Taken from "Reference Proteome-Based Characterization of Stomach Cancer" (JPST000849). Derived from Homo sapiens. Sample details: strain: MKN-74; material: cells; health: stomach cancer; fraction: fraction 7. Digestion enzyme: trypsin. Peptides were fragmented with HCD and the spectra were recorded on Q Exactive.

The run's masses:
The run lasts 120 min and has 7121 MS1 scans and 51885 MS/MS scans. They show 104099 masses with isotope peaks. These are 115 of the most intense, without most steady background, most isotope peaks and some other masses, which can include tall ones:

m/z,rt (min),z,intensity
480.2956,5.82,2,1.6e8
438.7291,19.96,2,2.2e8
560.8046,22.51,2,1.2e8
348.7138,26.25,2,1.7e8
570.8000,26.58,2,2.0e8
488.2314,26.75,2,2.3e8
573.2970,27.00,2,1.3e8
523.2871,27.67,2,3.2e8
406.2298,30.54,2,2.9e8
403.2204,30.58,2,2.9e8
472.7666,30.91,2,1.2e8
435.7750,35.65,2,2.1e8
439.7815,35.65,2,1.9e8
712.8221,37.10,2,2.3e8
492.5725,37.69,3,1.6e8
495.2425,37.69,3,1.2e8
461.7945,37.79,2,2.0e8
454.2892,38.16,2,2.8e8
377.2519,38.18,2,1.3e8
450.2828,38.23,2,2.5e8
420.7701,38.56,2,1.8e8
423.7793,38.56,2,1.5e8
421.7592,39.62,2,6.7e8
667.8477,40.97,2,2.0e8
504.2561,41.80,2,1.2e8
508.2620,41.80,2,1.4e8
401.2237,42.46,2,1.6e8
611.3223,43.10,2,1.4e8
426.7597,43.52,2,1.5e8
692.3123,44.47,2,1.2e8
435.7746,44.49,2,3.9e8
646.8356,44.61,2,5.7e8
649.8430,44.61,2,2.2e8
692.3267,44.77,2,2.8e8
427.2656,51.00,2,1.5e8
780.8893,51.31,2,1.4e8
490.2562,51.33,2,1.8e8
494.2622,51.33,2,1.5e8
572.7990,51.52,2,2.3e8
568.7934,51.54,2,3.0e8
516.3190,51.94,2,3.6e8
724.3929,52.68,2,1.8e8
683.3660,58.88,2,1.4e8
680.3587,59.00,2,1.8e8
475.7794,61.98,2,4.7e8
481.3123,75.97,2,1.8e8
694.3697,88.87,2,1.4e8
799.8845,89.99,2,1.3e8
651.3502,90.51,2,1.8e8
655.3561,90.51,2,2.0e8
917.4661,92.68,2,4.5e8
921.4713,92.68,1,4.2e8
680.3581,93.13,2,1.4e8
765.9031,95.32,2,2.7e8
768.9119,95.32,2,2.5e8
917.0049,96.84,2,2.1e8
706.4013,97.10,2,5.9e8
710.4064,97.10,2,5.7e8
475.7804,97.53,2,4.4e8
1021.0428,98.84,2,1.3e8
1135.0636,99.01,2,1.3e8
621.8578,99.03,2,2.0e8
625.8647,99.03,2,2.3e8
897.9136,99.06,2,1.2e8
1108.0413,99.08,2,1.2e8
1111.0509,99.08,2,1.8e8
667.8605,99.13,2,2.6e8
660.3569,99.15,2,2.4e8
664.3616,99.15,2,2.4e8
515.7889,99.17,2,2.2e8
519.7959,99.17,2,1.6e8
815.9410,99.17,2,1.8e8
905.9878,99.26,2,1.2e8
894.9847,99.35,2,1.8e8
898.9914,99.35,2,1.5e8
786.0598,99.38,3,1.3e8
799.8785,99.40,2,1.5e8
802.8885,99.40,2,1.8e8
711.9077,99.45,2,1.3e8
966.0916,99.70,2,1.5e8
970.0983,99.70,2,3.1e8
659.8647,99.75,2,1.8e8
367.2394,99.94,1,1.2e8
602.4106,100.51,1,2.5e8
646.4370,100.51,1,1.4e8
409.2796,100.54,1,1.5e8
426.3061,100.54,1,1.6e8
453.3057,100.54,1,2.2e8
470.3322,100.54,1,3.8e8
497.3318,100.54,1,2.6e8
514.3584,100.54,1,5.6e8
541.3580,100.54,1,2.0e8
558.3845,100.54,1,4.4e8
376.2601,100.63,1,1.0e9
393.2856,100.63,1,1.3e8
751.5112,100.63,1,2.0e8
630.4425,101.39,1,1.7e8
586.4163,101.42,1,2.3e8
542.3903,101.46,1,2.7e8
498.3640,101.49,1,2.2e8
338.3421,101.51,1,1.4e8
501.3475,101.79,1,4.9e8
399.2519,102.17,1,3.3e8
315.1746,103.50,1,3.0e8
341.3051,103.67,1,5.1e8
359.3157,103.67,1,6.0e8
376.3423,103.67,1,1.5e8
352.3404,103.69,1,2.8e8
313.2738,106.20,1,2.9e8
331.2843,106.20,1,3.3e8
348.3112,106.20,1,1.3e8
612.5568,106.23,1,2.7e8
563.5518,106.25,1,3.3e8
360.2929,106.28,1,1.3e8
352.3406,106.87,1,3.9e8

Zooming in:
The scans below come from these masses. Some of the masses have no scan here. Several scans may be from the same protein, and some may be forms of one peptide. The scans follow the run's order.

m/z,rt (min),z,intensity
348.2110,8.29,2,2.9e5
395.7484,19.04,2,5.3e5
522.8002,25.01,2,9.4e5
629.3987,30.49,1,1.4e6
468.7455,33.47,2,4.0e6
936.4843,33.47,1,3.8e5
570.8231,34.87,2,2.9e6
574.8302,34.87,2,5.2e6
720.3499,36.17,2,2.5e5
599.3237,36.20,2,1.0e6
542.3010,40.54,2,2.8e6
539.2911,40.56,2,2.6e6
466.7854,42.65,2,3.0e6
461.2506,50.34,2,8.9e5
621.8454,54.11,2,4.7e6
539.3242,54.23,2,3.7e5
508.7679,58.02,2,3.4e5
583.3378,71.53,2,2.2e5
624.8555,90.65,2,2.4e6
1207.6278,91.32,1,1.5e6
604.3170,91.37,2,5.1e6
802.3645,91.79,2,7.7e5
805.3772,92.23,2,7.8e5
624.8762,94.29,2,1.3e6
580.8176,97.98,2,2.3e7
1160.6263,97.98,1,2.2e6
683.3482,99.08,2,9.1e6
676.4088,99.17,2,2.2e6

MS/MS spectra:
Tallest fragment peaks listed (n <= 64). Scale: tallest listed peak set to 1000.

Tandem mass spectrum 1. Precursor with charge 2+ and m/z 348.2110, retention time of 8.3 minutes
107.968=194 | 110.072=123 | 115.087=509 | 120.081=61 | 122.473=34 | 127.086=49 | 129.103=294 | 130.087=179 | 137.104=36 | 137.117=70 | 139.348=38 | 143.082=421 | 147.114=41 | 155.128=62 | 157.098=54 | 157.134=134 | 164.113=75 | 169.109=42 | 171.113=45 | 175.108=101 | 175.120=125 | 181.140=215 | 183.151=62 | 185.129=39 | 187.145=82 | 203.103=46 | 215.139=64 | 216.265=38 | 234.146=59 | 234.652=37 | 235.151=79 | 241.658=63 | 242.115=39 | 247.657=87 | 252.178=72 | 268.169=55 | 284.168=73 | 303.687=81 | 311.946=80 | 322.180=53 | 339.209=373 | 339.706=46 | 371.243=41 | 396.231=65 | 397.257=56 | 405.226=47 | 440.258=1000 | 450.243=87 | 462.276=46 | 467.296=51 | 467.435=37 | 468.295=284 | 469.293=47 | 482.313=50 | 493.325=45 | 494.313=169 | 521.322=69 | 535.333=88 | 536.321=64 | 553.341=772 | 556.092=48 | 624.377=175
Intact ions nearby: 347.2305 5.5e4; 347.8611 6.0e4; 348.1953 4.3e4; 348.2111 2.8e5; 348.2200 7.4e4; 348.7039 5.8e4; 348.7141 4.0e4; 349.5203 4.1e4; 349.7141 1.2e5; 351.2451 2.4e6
Sequence: AALTSAR(+6.02)
Conf.: 0.99
From: 26S proteasome non-ATPase regulatory subunit 11 (PSMD11, O00231)
Peak identities: 181.140 -> y_1+, 252.178 -> y_2+, 339.209 -> y_3+, 440.258 -> y_4+, 553.341 -> y_5+, 624.377 -> y_6+, 143.082 -> b_2+, 164.113 -> y_1-NH3+, 235.151 -> y_2-NH3+, 322.180 -> y_3-NH3+, 535.333 -> y_5-H2O+, 268.169 -> y_5-H2O++, 303.687 -> y_6-H2O++, 115.087 -> a_2+, 157.134 -> int(AL-CO), 185.129 -> int(AL), 187.145 -> int(LT-CO), 215.139 -> int(LT)

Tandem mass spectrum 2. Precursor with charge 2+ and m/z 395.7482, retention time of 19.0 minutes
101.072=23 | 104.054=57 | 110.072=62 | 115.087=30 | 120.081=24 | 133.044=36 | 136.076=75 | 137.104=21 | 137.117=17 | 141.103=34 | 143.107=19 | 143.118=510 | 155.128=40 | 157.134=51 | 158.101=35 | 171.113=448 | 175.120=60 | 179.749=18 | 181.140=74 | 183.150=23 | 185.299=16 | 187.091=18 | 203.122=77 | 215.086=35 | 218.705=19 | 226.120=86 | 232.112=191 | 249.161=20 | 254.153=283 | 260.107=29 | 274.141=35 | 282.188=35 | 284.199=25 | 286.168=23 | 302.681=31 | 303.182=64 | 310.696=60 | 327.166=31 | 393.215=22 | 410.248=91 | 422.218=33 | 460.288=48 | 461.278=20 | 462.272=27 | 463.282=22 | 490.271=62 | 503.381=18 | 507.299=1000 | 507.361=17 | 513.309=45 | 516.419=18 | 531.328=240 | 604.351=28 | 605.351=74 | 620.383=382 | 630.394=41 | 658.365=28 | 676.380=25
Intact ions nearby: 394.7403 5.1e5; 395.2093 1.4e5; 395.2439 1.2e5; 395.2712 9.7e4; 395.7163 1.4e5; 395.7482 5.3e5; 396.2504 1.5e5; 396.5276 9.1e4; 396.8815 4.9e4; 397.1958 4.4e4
Sequence: AVLPQTR(+6.02)
Conf.: 0.98
From: Disintegrin and metalloproteinase domain-containing protein 9 (ADAM9, Q13443)
Peak identities: 181.140 -> y_1+, 282.188 -> y_2+, 410.248 -> y_3+, 507.299 -> y_4+, 254.153 -> y_4++, 620.383 -> y_5+, 310.696 -> y_5++, 171.113 -> b_2+, 284.199 -> b_3+, 490.271 -> y_4-NH3+, 143.118 -> a_2+, 226.120 -> int(PQ), 327.166 -> int(PQT), 101.072 -> Imm-Q

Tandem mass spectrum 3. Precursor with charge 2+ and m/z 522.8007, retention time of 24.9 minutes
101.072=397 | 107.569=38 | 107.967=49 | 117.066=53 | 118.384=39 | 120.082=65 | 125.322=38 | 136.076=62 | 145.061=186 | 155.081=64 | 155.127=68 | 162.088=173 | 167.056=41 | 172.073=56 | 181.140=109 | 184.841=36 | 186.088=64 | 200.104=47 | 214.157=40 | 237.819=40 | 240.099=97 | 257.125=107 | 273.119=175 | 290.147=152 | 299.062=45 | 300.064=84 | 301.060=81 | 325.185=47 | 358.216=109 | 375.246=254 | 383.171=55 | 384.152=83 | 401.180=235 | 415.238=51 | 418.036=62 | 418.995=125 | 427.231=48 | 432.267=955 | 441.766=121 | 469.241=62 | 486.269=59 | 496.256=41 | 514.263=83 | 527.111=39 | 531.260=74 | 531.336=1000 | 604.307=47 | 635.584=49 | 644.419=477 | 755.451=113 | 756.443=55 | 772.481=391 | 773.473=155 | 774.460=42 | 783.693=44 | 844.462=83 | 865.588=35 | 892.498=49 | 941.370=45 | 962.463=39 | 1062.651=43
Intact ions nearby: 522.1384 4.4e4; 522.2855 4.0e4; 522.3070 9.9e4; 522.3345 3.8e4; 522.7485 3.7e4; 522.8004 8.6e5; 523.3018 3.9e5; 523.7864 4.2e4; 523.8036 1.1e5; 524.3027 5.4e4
Sequence: SGQQIVGPPR(+6.02)
Conf.: 0.99
From: NSFL1 cofactor p47 (NSFL1C, Q9UNZ2)
Peak identities: 181.140 -> y_1+, 375.246 -> y_3+, 432.267 -> y_4+, 531.336 -> y_5+, 644.419 -> y_6+, 772.481 -> y_7+, 145.061 -> b_2+, 273.119 -> b_3+, 401.180 -> b_4+, 514.263 -> b_5+, 358.216 -> y_3-NH3+, 415.238 -> y_4-NH3+, 755.451 -> y_7-NH3+, 383.171 -> b_4-H2O+, 384.152 -> b_4-NH3+, 496.256 -> b_5-H2O+, 117.066 -> a_2+, 486.269 -> a_5+, 155.081 -> int(GP), 186.088 -> int(GQ), 257.125 -> int(QQ), 427.231 -> int(GQQI), 101.072 -> Imm-Q

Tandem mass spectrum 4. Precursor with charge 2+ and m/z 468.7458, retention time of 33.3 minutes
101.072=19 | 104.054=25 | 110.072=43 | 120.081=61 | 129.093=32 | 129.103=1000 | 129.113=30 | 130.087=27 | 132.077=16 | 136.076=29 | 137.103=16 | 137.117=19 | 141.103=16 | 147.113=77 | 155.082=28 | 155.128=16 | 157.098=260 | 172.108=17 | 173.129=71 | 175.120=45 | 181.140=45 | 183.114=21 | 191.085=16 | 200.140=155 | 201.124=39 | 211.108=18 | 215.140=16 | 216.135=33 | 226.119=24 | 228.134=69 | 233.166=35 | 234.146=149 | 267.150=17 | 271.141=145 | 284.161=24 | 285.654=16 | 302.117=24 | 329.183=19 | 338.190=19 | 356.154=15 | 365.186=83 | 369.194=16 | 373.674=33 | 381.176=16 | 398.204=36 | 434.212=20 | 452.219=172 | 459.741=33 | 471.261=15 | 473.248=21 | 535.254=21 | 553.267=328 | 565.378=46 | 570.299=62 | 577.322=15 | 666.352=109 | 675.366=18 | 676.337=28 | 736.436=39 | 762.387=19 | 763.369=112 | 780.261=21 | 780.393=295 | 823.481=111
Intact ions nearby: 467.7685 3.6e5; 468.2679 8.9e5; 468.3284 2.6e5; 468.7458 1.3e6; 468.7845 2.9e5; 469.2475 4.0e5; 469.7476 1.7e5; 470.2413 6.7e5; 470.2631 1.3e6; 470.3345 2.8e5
Sequence: GVNLTSMSK
Conf.: 0.99
From: Proliferating cell nuclear antigen (PCNA, P12004)
Peak identities: 147.113 -> y_1+, 234.146 -> y_2+, 365.186 -> y_3+, 452.219 -> y_4+, 553.267 -> y_5+, 666.352 -> y_6+, 780.393 -> y_7+, 157.098 -> b_2+, 271.141 -> b_3+, 130.087 -> y_1-NH3+, 216.135 -> y_2-H2O+, 434.212 -> y_4-H2O+, 535.254 -> y_5-H2O+, 762.387 -> y_7-H2O+, 763.369 -> y_7-NH3+, 129.103 -> a_2+, 459.741 -> p-H2O++, 200.140 -> int(NL-CO), 215.140 -> int(LT), 228.134 -> int(NL), 329.183 -> int(NLT), 104.054 -> Imm-M

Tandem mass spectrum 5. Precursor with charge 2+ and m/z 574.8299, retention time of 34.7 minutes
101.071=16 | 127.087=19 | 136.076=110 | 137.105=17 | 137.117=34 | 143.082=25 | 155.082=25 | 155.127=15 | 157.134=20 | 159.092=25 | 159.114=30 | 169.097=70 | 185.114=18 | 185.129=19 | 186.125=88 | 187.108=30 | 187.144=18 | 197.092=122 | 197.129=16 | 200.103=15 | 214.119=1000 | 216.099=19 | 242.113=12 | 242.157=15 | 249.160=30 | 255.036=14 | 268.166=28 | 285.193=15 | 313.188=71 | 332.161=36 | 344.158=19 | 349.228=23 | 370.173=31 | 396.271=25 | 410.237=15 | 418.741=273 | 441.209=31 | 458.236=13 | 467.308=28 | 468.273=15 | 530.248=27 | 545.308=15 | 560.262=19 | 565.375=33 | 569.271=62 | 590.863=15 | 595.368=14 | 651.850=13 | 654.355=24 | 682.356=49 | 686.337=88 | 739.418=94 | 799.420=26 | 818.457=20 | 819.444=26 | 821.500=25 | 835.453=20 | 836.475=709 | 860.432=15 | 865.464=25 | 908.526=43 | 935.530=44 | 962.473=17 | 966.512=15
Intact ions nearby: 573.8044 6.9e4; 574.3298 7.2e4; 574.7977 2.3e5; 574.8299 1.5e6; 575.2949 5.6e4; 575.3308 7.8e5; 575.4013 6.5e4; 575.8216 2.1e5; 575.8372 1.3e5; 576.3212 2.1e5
Sequence: VNVPGSQAQLK(+8.01)
Conf.: 0.99
From: Nucleobindin-1 (NUCB1, Q02818)
Peak identities: 155.127 -> y_1+, 396.271 -> y_3+, 467.308 -> y_4+, 595.368 -> y_5+, 739.418 -> y_7+, 836.475 -> y_8+, 418.741 -> y_8++, 468.273 -> y_9++, 214.119 -> b_2+, 313.188 -> b_3+, 410.237 -> b_4+, 682.356 -> b_7+, 137.117 -> y_1-H2O+, 818.457 -> y_8-H2O+, 819.444 -> y_8-NH3+, 197.092 -> b_2-NH3+, 186.125 -> a_2+, 285.193 -> a_3+, 654.355 -> a_7+, 127.087 -> int(PG-CO), 155.082 -> int(PG), 197.129 -> int(VP), 200.103 -> int(QA), 216.099 -> int(SQ), 242.113 -> int(PGS), 344.158 -> int(GSQA), 370.173 -> int(PGSQ), 441.209 -> int(PGSQA), 569.271 -> int(PGSQAQ), 101.071 -> Imm-Q

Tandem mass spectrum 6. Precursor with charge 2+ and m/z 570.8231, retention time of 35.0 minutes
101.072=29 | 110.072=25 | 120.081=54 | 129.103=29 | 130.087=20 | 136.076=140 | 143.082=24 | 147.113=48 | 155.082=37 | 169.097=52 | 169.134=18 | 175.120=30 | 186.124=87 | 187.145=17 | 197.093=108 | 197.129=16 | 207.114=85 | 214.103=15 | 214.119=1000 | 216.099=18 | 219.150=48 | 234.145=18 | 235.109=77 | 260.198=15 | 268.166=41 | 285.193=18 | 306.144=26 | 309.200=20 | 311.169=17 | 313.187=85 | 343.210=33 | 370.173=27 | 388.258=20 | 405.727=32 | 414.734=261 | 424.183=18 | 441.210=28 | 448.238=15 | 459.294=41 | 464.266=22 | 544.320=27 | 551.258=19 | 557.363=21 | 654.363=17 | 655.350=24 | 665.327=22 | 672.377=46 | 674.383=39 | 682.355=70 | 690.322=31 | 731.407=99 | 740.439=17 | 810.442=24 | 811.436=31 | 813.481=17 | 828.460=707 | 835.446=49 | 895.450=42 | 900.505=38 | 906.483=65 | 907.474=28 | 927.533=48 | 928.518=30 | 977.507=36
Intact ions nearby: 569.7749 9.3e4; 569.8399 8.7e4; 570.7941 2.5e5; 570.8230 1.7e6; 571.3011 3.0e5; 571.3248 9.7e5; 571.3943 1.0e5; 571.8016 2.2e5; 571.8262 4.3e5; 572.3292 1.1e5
Against scan 5, the neutral mass is about 8.01 Da lighter. Recurring here: that scan's b_2+, b_3+ and b_7+. Moved by the same mass: that scan's y_1+ to 147.113, y_3+ to 388.258, y_4+ to 459.294, y_7+ to 731.407, y_8+ to 828.460.
Sequence: VNVPGSQAQLK
Conf.: 0.99
From: Nucleobindin-1 (NUCB1, Q02818)
Peak identities: 147.113 -> y_1+, 260.198 -> y_2+, 388.258 -> y_3+, 459.294 -> y_4+, 674.383 -> y_6+, 731.407 -> y_7+, 828.460 -> y_8+, 414.734 -> y_8++, 927.533 -> y_9+, 464.266 -> y_9++, 214.119 -> b_2+, 313.187 -> b_3+, 682.355 -> b_7+, 129.103 -> y_1-H2O+, 130.087 -> y_1-NH3+, 810.442 -> y_8-H2O+, 811.436 -> y_8-NH3+, 405.727 -> y_8-H2O++, 197.093 -> b_2-NH3+, 665.327 -> b_7-NH3+, 977.507 -> b_10-NH3+, 186.124 -> a_2+, 285.193 -> a_3+, 654.363 -> a_7+, 155.082 -> int(PG), 169.134 -> int(VP-CO), 197.129 -> int(VP), 216.099 -> int(SQ), 370.173 -> int(PGSQ), 441.210 -> int(PGSQA), 101.072 -> Imm-Q
Another precursor seems to contribute: YAAYQQLQR (2+, m/z 570.79): 175.120 -> y_1+, 235.109 -> b_2+, 306.144 -> b_3+, 544.320 -> y_4+, 672.377 -> y_5+, 835.446 -> y_6+, 906.483 -> y_7+

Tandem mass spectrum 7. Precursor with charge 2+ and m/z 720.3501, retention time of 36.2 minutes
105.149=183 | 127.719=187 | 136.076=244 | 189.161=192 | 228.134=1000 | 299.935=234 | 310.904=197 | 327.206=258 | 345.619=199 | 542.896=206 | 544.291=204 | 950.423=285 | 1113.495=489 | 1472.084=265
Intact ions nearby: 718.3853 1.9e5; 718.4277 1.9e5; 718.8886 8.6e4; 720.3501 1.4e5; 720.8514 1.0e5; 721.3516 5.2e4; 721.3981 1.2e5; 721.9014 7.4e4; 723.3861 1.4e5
Sequence: INVYYNESSSQK(+8.01)
Conf.: 0.90
From: Tubulin beta-6 chain (TUBB6, Q9BUF5)
Peak identities: 544.291 -> y_5+, 950.423 -> y_8+, 1113.495 -> y_9+, 228.134 -> b_2+, 327.206 -> b_3+, 136.076 -> Imm-Y

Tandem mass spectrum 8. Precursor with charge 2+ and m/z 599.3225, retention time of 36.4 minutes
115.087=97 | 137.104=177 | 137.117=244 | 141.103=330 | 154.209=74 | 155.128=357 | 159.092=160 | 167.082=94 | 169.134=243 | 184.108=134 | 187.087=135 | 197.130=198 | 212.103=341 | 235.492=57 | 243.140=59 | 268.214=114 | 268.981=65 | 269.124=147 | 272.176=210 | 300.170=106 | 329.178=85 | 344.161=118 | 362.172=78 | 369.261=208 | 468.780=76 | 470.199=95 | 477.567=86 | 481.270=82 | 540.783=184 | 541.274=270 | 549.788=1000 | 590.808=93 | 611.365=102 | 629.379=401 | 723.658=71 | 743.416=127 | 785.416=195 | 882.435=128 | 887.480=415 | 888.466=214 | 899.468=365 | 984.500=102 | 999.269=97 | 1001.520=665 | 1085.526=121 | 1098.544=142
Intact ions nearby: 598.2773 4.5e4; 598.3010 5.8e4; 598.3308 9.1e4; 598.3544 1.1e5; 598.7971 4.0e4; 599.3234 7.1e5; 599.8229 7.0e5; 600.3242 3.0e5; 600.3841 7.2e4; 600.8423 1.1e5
Sequence: VPNGSNPYTLK(+8.01)
Conf.: 0.99
From: Heterogeneous nuclear ribonucleoprotein L-like (HNRNPLL, Q8WVV9)
Peak identities: 155.128 -> y_1+, 268.214 -> y_2+, 369.261 -> y_3+, 629.379 -> y_5+, 743.416 -> y_6+, 887.480 -> y_8+, 1001.520 -> y_9+, 549.788 -> y_10++, 197.130 -> b_2+, 137.117 -> y_1-H2O+, 611.365 -> y_5-H2O+, 984.500 -> y_9-NH3+, 540.783 -> y_10-H2O++, 541.274 -> y_10-NH3++, 169.134 -> a_2+, 590.808 -> p-NH3++, 184.108 -> int(PN-CO), 212.103 -> int(PN), 269.124 -> int(PNG), 344.161 -> int(PYT-H2O), 362.172 -> int(PYT), 470.199 -> int(PNGSN)

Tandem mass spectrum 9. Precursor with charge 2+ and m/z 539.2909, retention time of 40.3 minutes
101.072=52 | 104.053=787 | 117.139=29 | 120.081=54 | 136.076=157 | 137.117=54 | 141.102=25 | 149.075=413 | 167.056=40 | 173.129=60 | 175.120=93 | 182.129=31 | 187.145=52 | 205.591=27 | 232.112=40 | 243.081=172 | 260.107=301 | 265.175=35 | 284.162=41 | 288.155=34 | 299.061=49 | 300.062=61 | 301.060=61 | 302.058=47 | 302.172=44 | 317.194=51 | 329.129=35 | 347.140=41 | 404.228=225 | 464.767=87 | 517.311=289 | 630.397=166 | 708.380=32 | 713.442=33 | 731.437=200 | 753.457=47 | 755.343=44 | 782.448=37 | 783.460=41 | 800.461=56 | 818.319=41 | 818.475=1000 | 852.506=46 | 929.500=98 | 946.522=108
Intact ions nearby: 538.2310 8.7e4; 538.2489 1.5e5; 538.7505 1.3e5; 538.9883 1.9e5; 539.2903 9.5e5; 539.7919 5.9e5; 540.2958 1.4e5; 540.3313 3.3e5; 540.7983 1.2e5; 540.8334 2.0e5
Sequence: MQSTLISAAR
Conf.: 0.99
From: DNA mismatch repair protein Msh2 (MSH2, P43246)
Peak identities: 175.120 -> y_1+, 317.194 -> y_3+, 404.228 -> y_4+, 517.311 -> y_5+, 630.397 -> y_6+, 731.437 -> y_7+, 818.475 -> y_8+, 260.107 -> b_2+, 347.140 -> b_3+, 800.461 -> y_8-H2O+, 929.500 -> y_9-NH3+, 464.767 -> y_9-H2O++, 243.081 -> b_2-NH3+, 329.129 -> b_3-H2O+, 232.112 -> a_2+, 284.162 -> int(STL-H2O), 302.172 -> int(STL), 101.072 -> Imm-Q, 104.053 -> Imm-M

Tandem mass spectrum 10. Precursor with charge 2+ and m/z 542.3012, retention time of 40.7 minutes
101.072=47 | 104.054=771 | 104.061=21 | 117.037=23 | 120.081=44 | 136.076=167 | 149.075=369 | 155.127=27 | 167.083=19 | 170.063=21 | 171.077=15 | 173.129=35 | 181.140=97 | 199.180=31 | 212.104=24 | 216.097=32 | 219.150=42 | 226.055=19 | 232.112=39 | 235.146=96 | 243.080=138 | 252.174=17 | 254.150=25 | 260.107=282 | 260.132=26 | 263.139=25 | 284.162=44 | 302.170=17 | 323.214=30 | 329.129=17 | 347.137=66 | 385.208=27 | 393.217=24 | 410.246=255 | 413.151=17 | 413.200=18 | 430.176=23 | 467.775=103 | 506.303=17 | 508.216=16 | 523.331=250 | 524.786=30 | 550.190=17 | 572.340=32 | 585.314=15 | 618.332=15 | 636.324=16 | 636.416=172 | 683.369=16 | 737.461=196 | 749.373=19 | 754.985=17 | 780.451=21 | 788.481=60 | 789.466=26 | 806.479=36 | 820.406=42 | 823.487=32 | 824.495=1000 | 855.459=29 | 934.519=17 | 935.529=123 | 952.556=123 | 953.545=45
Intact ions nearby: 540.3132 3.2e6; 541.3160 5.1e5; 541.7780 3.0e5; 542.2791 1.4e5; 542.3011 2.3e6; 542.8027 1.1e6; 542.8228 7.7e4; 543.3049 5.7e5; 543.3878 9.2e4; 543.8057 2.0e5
Relative to scan 9, this peptide measures about 6.02 Da heavier. Recurring here: scan 9's b_2+ and b_3+. Shifted by that mass: that scan's y_1+ to 181.140, y_3+ to 323.214, y_4+ to 410.246, y_5+ to 523.331, y_6+ to 636.416.
Sequence: MQSTLISAAR(+6.02)
Conf.: 0.99
From: DNA mismatch repair protein Msh2 (MSH2, P43246)
Peak identities: 181.140 -> y_1+, 252.174 -> y_2+, 323.214 -> y_3+, 410.246 -> y_4+, 523.331 -> y_5+, 636.416 -> y_6+, 737.461 -> y_7+, 824.495 -> y_8+, 952.556 -> y_9+, 260.107 -> b_2+, 347.137 -> b_3+, 393.217 -> y_4-NH3+, 506.303 -> y_5-NH3+, 806.479 -> y_8-H2O+, 935.529 -> y_9-NH3+, 467.775 -> y_9-H2O++, 243.080 -> b_2-NH3+, 329.129 -> b_3-H2O+, 430.176 -> b_4-H2O+, 232.112 -> a_2+, 216.097 -> int(QS), 284.162 -> int(STL-H2O), 302.170 -> int(STL), 101.072 -> Imm-Q, 104.054 -> Imm-M

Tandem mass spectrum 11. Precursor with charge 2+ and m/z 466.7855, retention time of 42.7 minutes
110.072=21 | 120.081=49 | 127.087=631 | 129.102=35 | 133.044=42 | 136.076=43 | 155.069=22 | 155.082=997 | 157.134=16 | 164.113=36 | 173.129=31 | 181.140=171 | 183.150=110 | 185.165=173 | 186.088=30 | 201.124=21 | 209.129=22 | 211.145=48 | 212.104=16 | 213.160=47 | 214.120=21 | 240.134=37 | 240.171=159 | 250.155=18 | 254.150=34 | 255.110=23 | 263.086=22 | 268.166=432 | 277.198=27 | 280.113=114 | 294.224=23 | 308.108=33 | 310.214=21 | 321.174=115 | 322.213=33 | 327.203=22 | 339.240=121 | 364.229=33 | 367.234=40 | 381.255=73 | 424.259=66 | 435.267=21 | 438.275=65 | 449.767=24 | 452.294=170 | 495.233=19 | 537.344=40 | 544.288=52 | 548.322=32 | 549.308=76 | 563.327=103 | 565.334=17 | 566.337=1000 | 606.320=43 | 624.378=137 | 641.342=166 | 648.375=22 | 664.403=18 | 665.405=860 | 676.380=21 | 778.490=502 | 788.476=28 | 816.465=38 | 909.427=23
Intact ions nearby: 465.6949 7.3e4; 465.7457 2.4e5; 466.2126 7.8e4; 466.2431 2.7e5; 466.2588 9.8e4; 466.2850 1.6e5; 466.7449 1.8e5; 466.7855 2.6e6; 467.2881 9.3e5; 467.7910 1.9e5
Sequence: GPLVNASLR(+6.02)
Conf.: 0.99
From: Protein arginine N-methyltransferase 5 (PRMT5, O14744)
Peak identities: 181.140 -> y_1+, 294.224 -> y_2+, 381.255 -> y_3+, 452.294 -> y_4+, 566.337 -> y_5+, 665.405 -> y_6+, 778.490 -> y_7+, 438.275 -> y_8++, 155.082 -> b_2+, 268.166 -> b_3+, 367.234 -> b_4+, 164.113 -> y_1-NH3+, 277.198 -> y_2-NH3+, 364.229 -> y_3-NH3+, 435.267 -> y_4-NH3+, 548.322 -> y_5-H2O+, 549.308 -> y_5-NH3+, 648.375 -> y_6-NH3+, 250.155 -> b_3-H2O+, 127.087 -> a_2+, 240.171 -> a_3+, 339.240 -> a_4+, 173.129 -> int(SL-CO), 183.150 -> int(PL-CO), 185.165 -> int(LV-CO), 186.088 -> int(NA), 201.124 -> int(SL), 211.145 -> int(PL), 213.160 -> int(LV), 214.120 -> int(VN), 310.214 -> int(PLV), 327.203 -> int(LVN), 424.259 -> int(PLVN)

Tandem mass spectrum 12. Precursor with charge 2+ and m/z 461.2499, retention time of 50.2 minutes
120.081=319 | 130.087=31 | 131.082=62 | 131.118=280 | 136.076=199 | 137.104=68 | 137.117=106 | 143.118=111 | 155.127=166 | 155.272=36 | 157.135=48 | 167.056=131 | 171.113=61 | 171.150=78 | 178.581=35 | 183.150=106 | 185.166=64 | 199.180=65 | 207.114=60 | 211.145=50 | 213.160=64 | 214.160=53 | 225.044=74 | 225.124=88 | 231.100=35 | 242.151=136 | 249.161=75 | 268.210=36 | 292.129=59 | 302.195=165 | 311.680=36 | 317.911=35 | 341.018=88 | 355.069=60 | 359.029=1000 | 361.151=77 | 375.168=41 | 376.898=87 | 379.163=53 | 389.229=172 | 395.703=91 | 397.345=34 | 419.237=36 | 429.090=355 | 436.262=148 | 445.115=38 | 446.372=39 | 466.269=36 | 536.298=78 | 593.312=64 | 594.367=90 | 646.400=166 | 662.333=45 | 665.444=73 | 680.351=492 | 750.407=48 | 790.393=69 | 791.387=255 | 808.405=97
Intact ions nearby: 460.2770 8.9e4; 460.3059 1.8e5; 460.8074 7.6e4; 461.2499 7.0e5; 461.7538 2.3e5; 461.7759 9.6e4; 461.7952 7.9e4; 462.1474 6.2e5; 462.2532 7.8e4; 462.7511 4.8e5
Sequence: IQSGFSFK(+8.01)
Conf.: 0.99
From: Regulator of microtubule dynamics protein 3 (RMDN3, Q96TC7)
Peak identities: 155.127 -> y_1+, 302.195 -> y_2+, 389.229 -> y_3+, 536.298 -> y_4+, 593.312 -> y_5+, 680.351 -> y_6+, 808.405 -> y_7+, 242.151 -> b_2+, 137.117 -> y_1-H2O+, 662.333 -> y_6-H2O+, 790.393 -> y_7-H2O+, 791.387 -> y_7-NH3+, 395.703 -> y_7-H2O++, 225.124 -> b_2-NH3+, 292.129 -> int(SGF), 379.163 -> int(SGFS), 120.081 -> Imm-F

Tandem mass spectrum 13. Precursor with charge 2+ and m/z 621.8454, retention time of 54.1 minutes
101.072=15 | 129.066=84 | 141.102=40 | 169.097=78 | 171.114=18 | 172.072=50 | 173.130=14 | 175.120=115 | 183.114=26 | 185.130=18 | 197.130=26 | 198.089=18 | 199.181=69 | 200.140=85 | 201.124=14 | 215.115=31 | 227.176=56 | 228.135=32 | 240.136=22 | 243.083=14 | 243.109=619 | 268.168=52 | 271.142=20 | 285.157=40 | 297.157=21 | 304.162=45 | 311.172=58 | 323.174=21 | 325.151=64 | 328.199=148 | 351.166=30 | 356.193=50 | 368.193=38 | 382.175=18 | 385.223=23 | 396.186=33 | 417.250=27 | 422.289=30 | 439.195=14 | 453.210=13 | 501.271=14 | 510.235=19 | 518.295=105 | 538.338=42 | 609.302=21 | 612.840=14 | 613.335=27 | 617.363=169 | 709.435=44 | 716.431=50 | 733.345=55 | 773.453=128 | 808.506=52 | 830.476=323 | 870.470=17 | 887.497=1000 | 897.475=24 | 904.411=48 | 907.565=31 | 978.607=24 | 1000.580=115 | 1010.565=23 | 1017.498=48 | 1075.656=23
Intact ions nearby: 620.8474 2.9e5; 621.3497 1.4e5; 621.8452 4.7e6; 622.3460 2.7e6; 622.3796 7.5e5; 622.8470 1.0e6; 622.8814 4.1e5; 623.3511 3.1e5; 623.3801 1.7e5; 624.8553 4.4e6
Sequence: AGNLGGGVVTIER
Conf.: 0.99
From: Large ribosomal subunit protein eL22 (RPL22, P35268)
Peak identities: 175.120 -> y_1+, 304.162 -> y_2+, 417.250 -> y_3+, 518.295 -> y_4+, 617.363 -> y_5+, 716.431 -> y_6+, 773.453 -> y_7+, 830.476 -> y_8+, 887.497 -> y_9+, 1000.580 -> y_10+, 129.066 -> b_2+, 243.109 -> b_3+, 356.193 -> b_4+, 501.271 -> y_4-NH3+, 870.470 -> y_9-NH3+, 396.186 -> b_5-NH3+, 453.210 -> b_6-NH3+, 510.235 -> b_7-NH3+, 609.302 -> b_8-NH3+, 101.072 -> a_2+, 215.115 -> a_3+, 328.199 -> a_4+, 612.840 -> p-H2O++, 613.335 -> p-NH3++, 171.114 -> int(LG), 172.072 -> int(GN), 173.130 -> int(VT-CO), 183.114 -> int(VT-H2O), 200.140 -> int(NL-CO), 201.124 -> int(VT), 228.135 -> int(NL), 271.142 -> int(GGGV), 285.157 -> int(GNL)

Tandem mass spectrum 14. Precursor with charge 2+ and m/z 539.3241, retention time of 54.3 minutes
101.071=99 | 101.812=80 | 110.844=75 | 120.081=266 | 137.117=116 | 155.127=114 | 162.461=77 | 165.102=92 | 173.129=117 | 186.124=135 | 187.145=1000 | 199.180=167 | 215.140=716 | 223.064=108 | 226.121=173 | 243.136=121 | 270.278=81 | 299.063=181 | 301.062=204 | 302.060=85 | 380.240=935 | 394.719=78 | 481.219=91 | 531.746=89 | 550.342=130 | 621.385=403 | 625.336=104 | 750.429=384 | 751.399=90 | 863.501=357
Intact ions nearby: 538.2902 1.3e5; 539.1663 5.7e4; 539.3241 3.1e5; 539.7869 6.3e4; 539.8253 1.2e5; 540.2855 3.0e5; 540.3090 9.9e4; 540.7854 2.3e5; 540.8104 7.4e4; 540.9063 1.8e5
Sequence: TLIEAGLPQK(+8.01)
Conf.: 0.99
From: Heterogeneous nuclear ribonucleoprotein R (HNRNPR, O43390)
Peak identities: 155.127 -> y_1+, 380.240 -> y_3+, 550.342 -> y_5+, 621.385 -> y_6+, 750.429 -> y_7+, 863.501 -> y_8+, 215.140 -> b_2+, 137.117 -> y_1-H2O+, 187.145 -> a_2+, 226.121 -> int(PQ), 243.136 -> int(IE), 101.071 -> Imm-Q

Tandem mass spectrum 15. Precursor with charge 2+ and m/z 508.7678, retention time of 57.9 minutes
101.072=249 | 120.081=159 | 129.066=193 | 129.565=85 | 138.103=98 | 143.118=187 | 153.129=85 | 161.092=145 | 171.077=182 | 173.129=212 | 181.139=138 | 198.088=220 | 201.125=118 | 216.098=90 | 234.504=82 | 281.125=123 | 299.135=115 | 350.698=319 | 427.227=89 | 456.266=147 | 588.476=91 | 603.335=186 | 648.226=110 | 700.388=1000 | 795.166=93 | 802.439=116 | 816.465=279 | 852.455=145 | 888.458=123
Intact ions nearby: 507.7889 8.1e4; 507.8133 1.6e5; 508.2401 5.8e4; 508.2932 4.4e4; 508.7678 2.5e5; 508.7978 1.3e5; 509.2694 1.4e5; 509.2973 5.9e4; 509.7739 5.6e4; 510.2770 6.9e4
Sequence: GASTPFQFR(+6.02)
Conf.: 0.99
From: Tax1-binding protein 1 (TAX1BP1, Q86VP1)
Peak identities: 181.139 -> y_1+, 456.266 -> y_3+, 603.335 -> y_4+, 700.388 -> y_5+, 350.698 -> y_5++, 129.066 -> b_2+, 216.098 -> b_3+, 198.088 -> b_3-H2O+, 299.135 -> b_4-H2O+, 101.072 -> a_2+, 120.081 -> Imm-F

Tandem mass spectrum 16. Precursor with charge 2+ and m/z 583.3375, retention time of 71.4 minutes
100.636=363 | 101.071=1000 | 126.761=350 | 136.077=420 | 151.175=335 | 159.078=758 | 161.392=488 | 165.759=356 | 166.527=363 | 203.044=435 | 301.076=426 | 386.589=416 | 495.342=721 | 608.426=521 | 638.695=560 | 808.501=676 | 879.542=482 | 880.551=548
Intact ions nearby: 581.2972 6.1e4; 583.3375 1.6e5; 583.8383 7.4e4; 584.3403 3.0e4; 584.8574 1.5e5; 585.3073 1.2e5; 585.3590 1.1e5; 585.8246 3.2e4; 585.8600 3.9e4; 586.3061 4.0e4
Sequence: TGQAAELGGLLK(+8.01)
Conf.: 0.90
From: 26S proteasome non-ATPase regulatory subunit 11 (PSMD11, O00231)
Peak identities: 495.342 -> y_5+, 608.426 -> y_6+, 808.501 -> y_8+, 879.542 -> y_9+, 159.078 -> b_2+, 101.071 -> Imm-Q

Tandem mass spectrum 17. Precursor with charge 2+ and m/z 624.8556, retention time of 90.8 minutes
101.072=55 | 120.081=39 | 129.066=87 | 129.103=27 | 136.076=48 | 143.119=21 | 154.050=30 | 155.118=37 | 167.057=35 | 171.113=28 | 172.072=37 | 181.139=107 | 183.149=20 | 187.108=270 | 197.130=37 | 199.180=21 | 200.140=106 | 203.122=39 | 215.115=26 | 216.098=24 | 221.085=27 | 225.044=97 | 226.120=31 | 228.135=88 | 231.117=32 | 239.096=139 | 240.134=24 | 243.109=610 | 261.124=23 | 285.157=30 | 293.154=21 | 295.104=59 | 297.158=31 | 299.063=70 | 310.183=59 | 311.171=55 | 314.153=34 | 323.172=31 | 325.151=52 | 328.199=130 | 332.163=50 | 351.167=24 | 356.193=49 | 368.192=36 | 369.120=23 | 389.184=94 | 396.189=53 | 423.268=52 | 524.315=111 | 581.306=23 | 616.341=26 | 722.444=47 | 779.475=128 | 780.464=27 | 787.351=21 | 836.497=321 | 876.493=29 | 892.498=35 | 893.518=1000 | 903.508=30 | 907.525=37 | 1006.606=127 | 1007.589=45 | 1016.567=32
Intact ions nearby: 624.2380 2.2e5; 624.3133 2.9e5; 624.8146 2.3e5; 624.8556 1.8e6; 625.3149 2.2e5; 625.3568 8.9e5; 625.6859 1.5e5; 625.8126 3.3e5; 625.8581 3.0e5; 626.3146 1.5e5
Against scan 13, the neutral mass is about 6.02 Da heavier. The peaks in common include scan 13's b_2+, b_3+ and b_4+. Moved by the same mass: scan 13's y_1+ to 181.139, y_2+ to 310.183, y_3+ to 423.268, y_4+ to 524.315, y_7+ to 779.475.
Sequence: AGNLGGGVVTIER(+6.02)
Conf.: 0.99
From: Large ribosomal subunit protein eL22 (RPL22, P35268)
Peak identities: 181.139 -> y_1+, 310.183 -> y_2+, 423.268 -> y_3+, 524.315 -> y_4+, 779.475 -> y_7+, 836.497 -> y_8+, 893.518 -> y_9+, 1006.606 -> y_10+, 129.066 -> b_2+, 243.109 -> b_3+, 356.193 -> b_4+, 293.154 -> y_2-NH3+, 876.493 -> y_9-NH3+, 396.189 -> b_5-NH3+, 101.072 -> a_2+, 215.115 -> a_3+, 328.199 -> a_4+, 616.341 -> p-NH3++, 143.119 -> int(LG-CO), 171.113 -> int(LG), 172.072 -> int(GN), 200.140 -> int(NL-CO), 228.135 -> int(NL), 285.157 -> int(GNL)

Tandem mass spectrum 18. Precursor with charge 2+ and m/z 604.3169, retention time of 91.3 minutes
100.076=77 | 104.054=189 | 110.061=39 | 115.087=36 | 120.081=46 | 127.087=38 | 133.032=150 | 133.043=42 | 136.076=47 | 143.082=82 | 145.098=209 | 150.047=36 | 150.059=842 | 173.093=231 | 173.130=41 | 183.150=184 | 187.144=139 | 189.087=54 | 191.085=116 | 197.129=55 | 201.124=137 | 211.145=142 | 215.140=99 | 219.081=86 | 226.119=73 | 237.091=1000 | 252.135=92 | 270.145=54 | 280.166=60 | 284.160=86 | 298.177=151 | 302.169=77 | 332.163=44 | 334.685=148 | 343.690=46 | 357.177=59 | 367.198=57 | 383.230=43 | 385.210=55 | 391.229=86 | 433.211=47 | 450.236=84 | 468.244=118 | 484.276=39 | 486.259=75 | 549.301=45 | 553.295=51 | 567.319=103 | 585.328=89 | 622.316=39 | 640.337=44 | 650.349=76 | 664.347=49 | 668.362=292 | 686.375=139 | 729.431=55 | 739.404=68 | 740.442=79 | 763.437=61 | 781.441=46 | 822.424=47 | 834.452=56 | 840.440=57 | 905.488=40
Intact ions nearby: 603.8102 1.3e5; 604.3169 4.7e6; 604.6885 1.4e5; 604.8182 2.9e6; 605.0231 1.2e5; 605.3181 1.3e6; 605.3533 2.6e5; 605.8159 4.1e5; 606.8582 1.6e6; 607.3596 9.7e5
Sequence: ATPLSSTVTLSM
Conf.: 0.85
From: Proliferating cell nuclear antigen (PCNA, P12004)
Peak identities: 150.059 -> y_1+, 237.091 -> y_2+, 173.093 -> b_2+, 270.145 -> b_3+, 383.230 -> b_4+, 219.081 -> y_2-H2O+, 332.163 -> y_3-H2O+, 433.211 -> y_4-H2O+, 252.135 -> b_3-H2O+, 640.337 -> b_7-H2O+, 739.404 -> b_8-H2O+, 145.098 -> a_2+, 173.130 -> int(LS-CO), 183.150 -> int(PL-CO), 187.144 -> int(TL-CO), 189.087 -> int(ST), 197.129 -> int(TL-H2O), 201.124 -> int(LS), 211.145 -> int(PL), 215.140 -> int(TL), 280.166 -> int(PLS-H2O), 284.160 -> int(TVT-H2O), 298.177 -> int(PLS), 302.169 -> int(TVT), 385.210 -> int(PLSS), 486.259 -> int(PLSST), 585.328 -> int(PLSSTV), 104.054 -> Imm-M

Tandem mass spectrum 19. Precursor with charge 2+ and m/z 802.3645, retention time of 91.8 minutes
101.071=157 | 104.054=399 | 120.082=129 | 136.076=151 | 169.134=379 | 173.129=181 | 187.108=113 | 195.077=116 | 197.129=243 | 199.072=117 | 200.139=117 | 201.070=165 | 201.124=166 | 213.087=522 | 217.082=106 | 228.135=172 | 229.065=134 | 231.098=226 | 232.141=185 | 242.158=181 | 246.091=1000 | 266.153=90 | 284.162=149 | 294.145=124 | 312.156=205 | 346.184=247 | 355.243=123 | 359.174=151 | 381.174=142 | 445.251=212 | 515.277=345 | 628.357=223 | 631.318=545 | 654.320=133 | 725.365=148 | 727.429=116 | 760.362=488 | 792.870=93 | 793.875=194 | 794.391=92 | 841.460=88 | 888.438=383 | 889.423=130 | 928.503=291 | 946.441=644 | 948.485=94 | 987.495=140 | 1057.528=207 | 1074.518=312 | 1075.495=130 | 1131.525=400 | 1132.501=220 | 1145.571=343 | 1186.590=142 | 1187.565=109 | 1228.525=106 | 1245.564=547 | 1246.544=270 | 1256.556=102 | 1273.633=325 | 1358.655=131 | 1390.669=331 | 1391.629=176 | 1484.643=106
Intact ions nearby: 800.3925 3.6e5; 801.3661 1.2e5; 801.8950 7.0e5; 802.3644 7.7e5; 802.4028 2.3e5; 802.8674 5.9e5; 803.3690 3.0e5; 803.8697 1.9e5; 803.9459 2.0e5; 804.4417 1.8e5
Sequence: MNINGQWEGEVNGR
Conf.: 0.90
From: Crk-like protein (CRKL, P46109)
Peak identities: 232.141 -> y_2+, 346.184 -> y_3+, 445.251 -> y_4+, 631.318 -> y_6+, 760.362 -> y_7+, 946.441 -> y_8+, 1131.525 -> y_10+, 1245.564 -> y_11+, 1358.655 -> y_12+, 246.091 -> b_2+, 359.174 -> b_3+, 1228.525 -> y_11-NH3+, 229.065 -> b_2-NH3+, 101.071 -> Imm-Q, 104.054 -> Imm-M

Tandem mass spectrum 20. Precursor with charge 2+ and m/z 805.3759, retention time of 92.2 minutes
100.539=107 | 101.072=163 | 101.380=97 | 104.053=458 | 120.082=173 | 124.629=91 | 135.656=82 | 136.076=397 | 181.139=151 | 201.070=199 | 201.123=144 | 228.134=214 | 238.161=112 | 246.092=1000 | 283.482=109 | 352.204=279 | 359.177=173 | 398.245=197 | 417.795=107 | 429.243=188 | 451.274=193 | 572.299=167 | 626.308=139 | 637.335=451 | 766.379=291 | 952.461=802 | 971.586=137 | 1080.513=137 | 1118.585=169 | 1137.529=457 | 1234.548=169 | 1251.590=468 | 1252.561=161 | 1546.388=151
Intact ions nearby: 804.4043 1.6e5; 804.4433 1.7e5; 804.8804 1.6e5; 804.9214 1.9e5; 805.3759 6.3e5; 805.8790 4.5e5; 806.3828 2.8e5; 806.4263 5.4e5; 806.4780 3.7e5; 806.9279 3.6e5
Compared with scan 19, the neutral mass is about 6.02 Da heavier. Recurring here: that scan's b_2+ and b_3+. Shifted by that mass: scan 19's y_2+ to 238.161, y_3+ to 352.204, y_4+ to 451.274, y_6+ to 637.335, y_7+ to 766.379.
Sequence: MNINGQWEGEVNGR(+6.02)
Conf.: 0.99
From: Crk-like protein (CRKL, P46109)
Peak identities: 181.139 -> y_1+, 238.161 -> y_2+, 352.204 -> y_3+, 451.274 -> y_4+, 637.335 -> y_6+, 766.379 -> y_7+, 952.461 -> y_8+, 1080.513 -> y_9+, 1137.529 -> y_10+, 1251.590 -> y_11+, 246.092 -> b_2+, 359.177 -> b_3+, 1234.548 -> y_11-NH3+, 228.134 -> int(NI), 101.072 -> Imm-Q, 104.053 -> Imm-M

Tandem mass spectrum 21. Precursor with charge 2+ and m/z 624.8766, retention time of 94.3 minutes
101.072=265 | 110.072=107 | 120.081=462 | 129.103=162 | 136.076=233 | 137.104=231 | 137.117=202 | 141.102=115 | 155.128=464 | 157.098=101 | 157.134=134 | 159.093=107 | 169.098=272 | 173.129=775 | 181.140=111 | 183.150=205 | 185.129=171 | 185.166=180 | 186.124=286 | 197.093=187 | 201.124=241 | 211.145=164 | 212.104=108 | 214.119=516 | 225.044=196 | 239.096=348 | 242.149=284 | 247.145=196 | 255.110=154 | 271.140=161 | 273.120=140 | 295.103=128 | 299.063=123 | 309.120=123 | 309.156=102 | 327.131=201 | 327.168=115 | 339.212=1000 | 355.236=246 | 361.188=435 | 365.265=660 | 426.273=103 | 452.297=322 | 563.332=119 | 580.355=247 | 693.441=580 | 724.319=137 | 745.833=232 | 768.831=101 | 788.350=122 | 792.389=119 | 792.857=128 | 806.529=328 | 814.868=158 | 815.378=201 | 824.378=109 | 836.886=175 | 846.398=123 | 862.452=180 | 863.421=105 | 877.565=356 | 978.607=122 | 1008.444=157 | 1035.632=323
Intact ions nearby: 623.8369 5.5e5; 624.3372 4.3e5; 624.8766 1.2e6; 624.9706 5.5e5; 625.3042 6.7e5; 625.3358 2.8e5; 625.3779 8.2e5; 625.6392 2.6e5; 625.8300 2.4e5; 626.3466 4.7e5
Sequence: VNGTAIIQLPSK(+8.01)
Conf.: 0.99
From: Large ribosomal subunit protein uL2m (MRPL2, Q5T653)
Peak identities: 155.128 -> y_1+, 339.212 -> y_3+, 452.297 -> y_4+, 580.355 -> y_5+, 693.441 -> y_6+, 806.529 -> y_7+, 877.565 -> y_8+, 978.607 -> y_9+, 1035.632 -> y_10+, 214.119 -> b_2+, 271.140 -> b_3+, 137.117 -> y_1-H2O+, 563.332 -> y_5-NH3+, 197.093 -> b_2-NH3+, 186.124 -> a_2+, 255.110 -> int(NGT-H2O), 273.120 -> int(NGT), 355.236 -> int(IIQ), 426.273 -> int(AIIQ), 101.072 -> Imm-Q

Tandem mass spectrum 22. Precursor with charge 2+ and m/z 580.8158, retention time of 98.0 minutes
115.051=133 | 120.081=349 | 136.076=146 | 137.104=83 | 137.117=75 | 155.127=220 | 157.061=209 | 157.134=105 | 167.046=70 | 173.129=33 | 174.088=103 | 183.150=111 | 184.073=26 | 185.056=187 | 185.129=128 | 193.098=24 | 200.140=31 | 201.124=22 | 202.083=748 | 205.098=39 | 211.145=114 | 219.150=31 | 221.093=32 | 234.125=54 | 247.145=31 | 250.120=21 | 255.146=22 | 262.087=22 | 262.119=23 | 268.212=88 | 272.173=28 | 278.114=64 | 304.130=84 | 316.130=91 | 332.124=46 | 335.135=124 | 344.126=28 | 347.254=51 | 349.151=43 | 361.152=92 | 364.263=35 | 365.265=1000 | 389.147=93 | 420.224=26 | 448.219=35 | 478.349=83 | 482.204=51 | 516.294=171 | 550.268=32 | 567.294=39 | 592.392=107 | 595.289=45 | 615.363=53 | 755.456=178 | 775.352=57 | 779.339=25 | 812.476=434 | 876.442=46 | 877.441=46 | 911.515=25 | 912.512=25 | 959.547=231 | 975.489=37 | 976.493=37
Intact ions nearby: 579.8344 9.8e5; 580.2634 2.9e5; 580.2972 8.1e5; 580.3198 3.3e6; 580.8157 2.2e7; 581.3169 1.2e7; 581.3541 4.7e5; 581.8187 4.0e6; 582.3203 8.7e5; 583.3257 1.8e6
Sequence: SNFGYNIPLK(+8.01)
Conf.: 0.99
From: Proteasome subunit alpha type-3 (PSMA3, P25788)
Peak identities: 155.127 -> y_1+, 268.212 -> y_2+, 365.265 -> y_3+, 478.349 -> y_4+, 592.392 -> y_5+, 755.456 -> y_6+, 812.476 -> y_7+, 959.547 -> y_8+, 202.083 -> b_2+, 349.151 -> b_3+, 137.117 -> y_1-H2O+, 347.254 -> y_3-H2O+, 184.073 -> b_2-H2O+, 185.056 -> b_2-NH3+, 332.124 -> b_3-NH3+, 389.147 -> b_4-NH3+, 779.339 -> b_7-NH3+, 174.088 -> a_2+, 183.150 -> int(IP-CO), 193.098 -> int(GY-CO), 205.098 -> int(FG), 211.145 -> int(IP), 221.093 -> int(GY), 234.125 -> int(NF-CO), 250.120 -> int(YN-CO), 262.119 -> int(NF), 278.114 -> int(YN), 335.135 -> int(GYN), 448.219 -> int(GYNI), 482.204 -> int(NFGY), 120.081 -> Imm-F, 136.076 -> Imm-Y

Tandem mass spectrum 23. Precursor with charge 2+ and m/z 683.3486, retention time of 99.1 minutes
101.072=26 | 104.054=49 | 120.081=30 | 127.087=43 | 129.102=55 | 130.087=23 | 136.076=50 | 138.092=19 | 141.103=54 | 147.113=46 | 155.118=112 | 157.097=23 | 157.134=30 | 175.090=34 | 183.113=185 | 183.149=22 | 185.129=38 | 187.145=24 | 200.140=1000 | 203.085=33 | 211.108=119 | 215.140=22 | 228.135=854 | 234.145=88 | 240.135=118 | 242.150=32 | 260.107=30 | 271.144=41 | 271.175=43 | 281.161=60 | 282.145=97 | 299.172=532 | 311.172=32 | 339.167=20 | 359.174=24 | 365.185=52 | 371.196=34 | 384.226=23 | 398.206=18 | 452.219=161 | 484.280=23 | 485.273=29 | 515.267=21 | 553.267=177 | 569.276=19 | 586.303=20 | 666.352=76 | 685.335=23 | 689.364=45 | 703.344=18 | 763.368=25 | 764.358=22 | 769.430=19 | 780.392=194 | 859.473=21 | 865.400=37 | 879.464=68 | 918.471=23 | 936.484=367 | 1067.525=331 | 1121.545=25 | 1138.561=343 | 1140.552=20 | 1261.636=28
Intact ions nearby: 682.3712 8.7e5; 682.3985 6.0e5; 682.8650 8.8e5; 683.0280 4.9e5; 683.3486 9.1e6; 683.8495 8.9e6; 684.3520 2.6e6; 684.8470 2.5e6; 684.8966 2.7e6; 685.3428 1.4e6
Compared with scan 4, this peptide measures about 429.21 Da heavier. Recurring here: scan 4's y_1+, y_2+, y_3+, y_4+, y_5+, y_6+ and y_7+. Moved by the same mass: that scan's b_2+ to 586.303 (b_6+ here).
Sequence: NLAMGVNLTSMSK
Conf.: 0.99
From: Proliferating cell nuclear antigen (PCNA, P12004)
Peak identities: 147.113 -> y_1+, 234.145 -> y_2+, 365.185 -> y_3+, 452.219 -> y_4+, 553.267 -> y_5+, 666.352 -> y_6+, 780.392 -> y_7+, 879.464 -> y_8+, 936.484 -> y_9+, 1067.525 -> y_10+, 1138.561 -> y_11+, 228.135 -> b_2+, 299.172 -> b_3+, 586.303 -> b_6+, 129.102 -> y_1-H2O+, 130.087 -> y_1-NH3+, 763.368 -> y_7-NH3+, 918.471 -> y_9-H2O+, 1121.545 -> y_11-NH3+, 211.108 -> b_2-NH3+, 281.161 -> b_3-H2O+, 282.145 -> b_3-NH3+, 569.276 -> b_6-NH3+, 200.140 -> a_2+, 271.175 -> a_3+, 157.097 -> int(GV), 157.134 -> int(LA-CO), 175.090 -> int(AM-CO), 185.129 -> int(LA), 187.145 -> int(LT-CO), 203.085 -> int(AM), 215.140 -> int(LT), 260.107 -> int(AMG), 359.174 -> int(AMGV), 384.226 -> int(GVNL), 104.054 -> Imm-M

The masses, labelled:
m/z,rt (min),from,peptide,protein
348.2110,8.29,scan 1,AALTSAR(+6.02),PSMD11
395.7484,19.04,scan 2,AVLPQTR(+6.02),ADAM9
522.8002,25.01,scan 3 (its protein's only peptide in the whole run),SGQQIVGPPR(+6.02),NSFL1C (rests on one peptide)
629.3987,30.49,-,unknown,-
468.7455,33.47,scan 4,GVNLTSMSK,PCNA
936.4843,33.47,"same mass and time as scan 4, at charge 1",GVNLTSMSK,PCNA
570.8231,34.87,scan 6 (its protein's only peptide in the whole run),VNVPGSQAQLK,NUCB1 (rests on one peptide)
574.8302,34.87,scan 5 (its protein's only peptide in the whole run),VNVPGSQAQLK(+8.01),NUCB1 (rests on one peptide)
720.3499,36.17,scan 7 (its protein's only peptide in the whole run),INVYYNESSSQK(+8.01),TUBB6 (rests on one peptide)
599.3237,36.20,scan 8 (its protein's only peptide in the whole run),VPNGSNPYTLK(+8.01),HNRNPLL (rests on one peptide)
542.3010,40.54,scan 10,MQSTLISAAR(+6.02),MSH2
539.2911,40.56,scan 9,MQSTLISAAR,MSH2
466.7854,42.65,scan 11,GPLVNASLR(+6.02),PRMT5
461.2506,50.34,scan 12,IQSGFSFK(+8.01),RMDN3
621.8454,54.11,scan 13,AGNLGGGVVTIER,RPL22
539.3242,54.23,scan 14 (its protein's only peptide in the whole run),TLIEAGLPQK(+8.01),HNRNPR (rests on one peptide)
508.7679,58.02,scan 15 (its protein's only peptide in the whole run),GASTPFQFR(+6.02),TAX1BP1 (rests on one peptide)
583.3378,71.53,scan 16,TGQAAELGGLLK(+8.01),PSMD11
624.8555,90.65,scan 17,AGNLGGGVVTIER(+6.02),RPL22
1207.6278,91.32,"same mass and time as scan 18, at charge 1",ATPLSSTVTLSM,PCNA
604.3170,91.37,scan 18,ATPLSSTVTLSM,PCNA
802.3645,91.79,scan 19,MNINGQWEGEVNGR,CRKL
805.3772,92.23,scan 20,MNINGQWEGEVNGR(+6.02),CRKL
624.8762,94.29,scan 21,VNGTAIIQLPSK(+8.01),MRPL2
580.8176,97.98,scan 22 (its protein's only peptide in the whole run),SNFGYNIPLK(+8.01),PSMA3 (rests on one peptide)
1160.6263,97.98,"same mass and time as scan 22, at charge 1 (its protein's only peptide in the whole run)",SNFGYNIPLK(+8.01),PSMA3 (rests on one peptide)
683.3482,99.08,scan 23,NLAMGVNLTSMSK,PCNA
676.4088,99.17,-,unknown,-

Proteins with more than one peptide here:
- Scans 1 and 16: 2 peptides of 26S proteasome non-ATPase regulatory subunit 11 (PSMD11, O00231). These scans cover residues 60-71 and 188-194 of its 422 residues.
- Scans 4, 18 and 23: 3 peptides of Proliferating cell nuclear antigen (PCNA, P12004). These scans cover residues 65-77 and 218-229 of its 261 residues.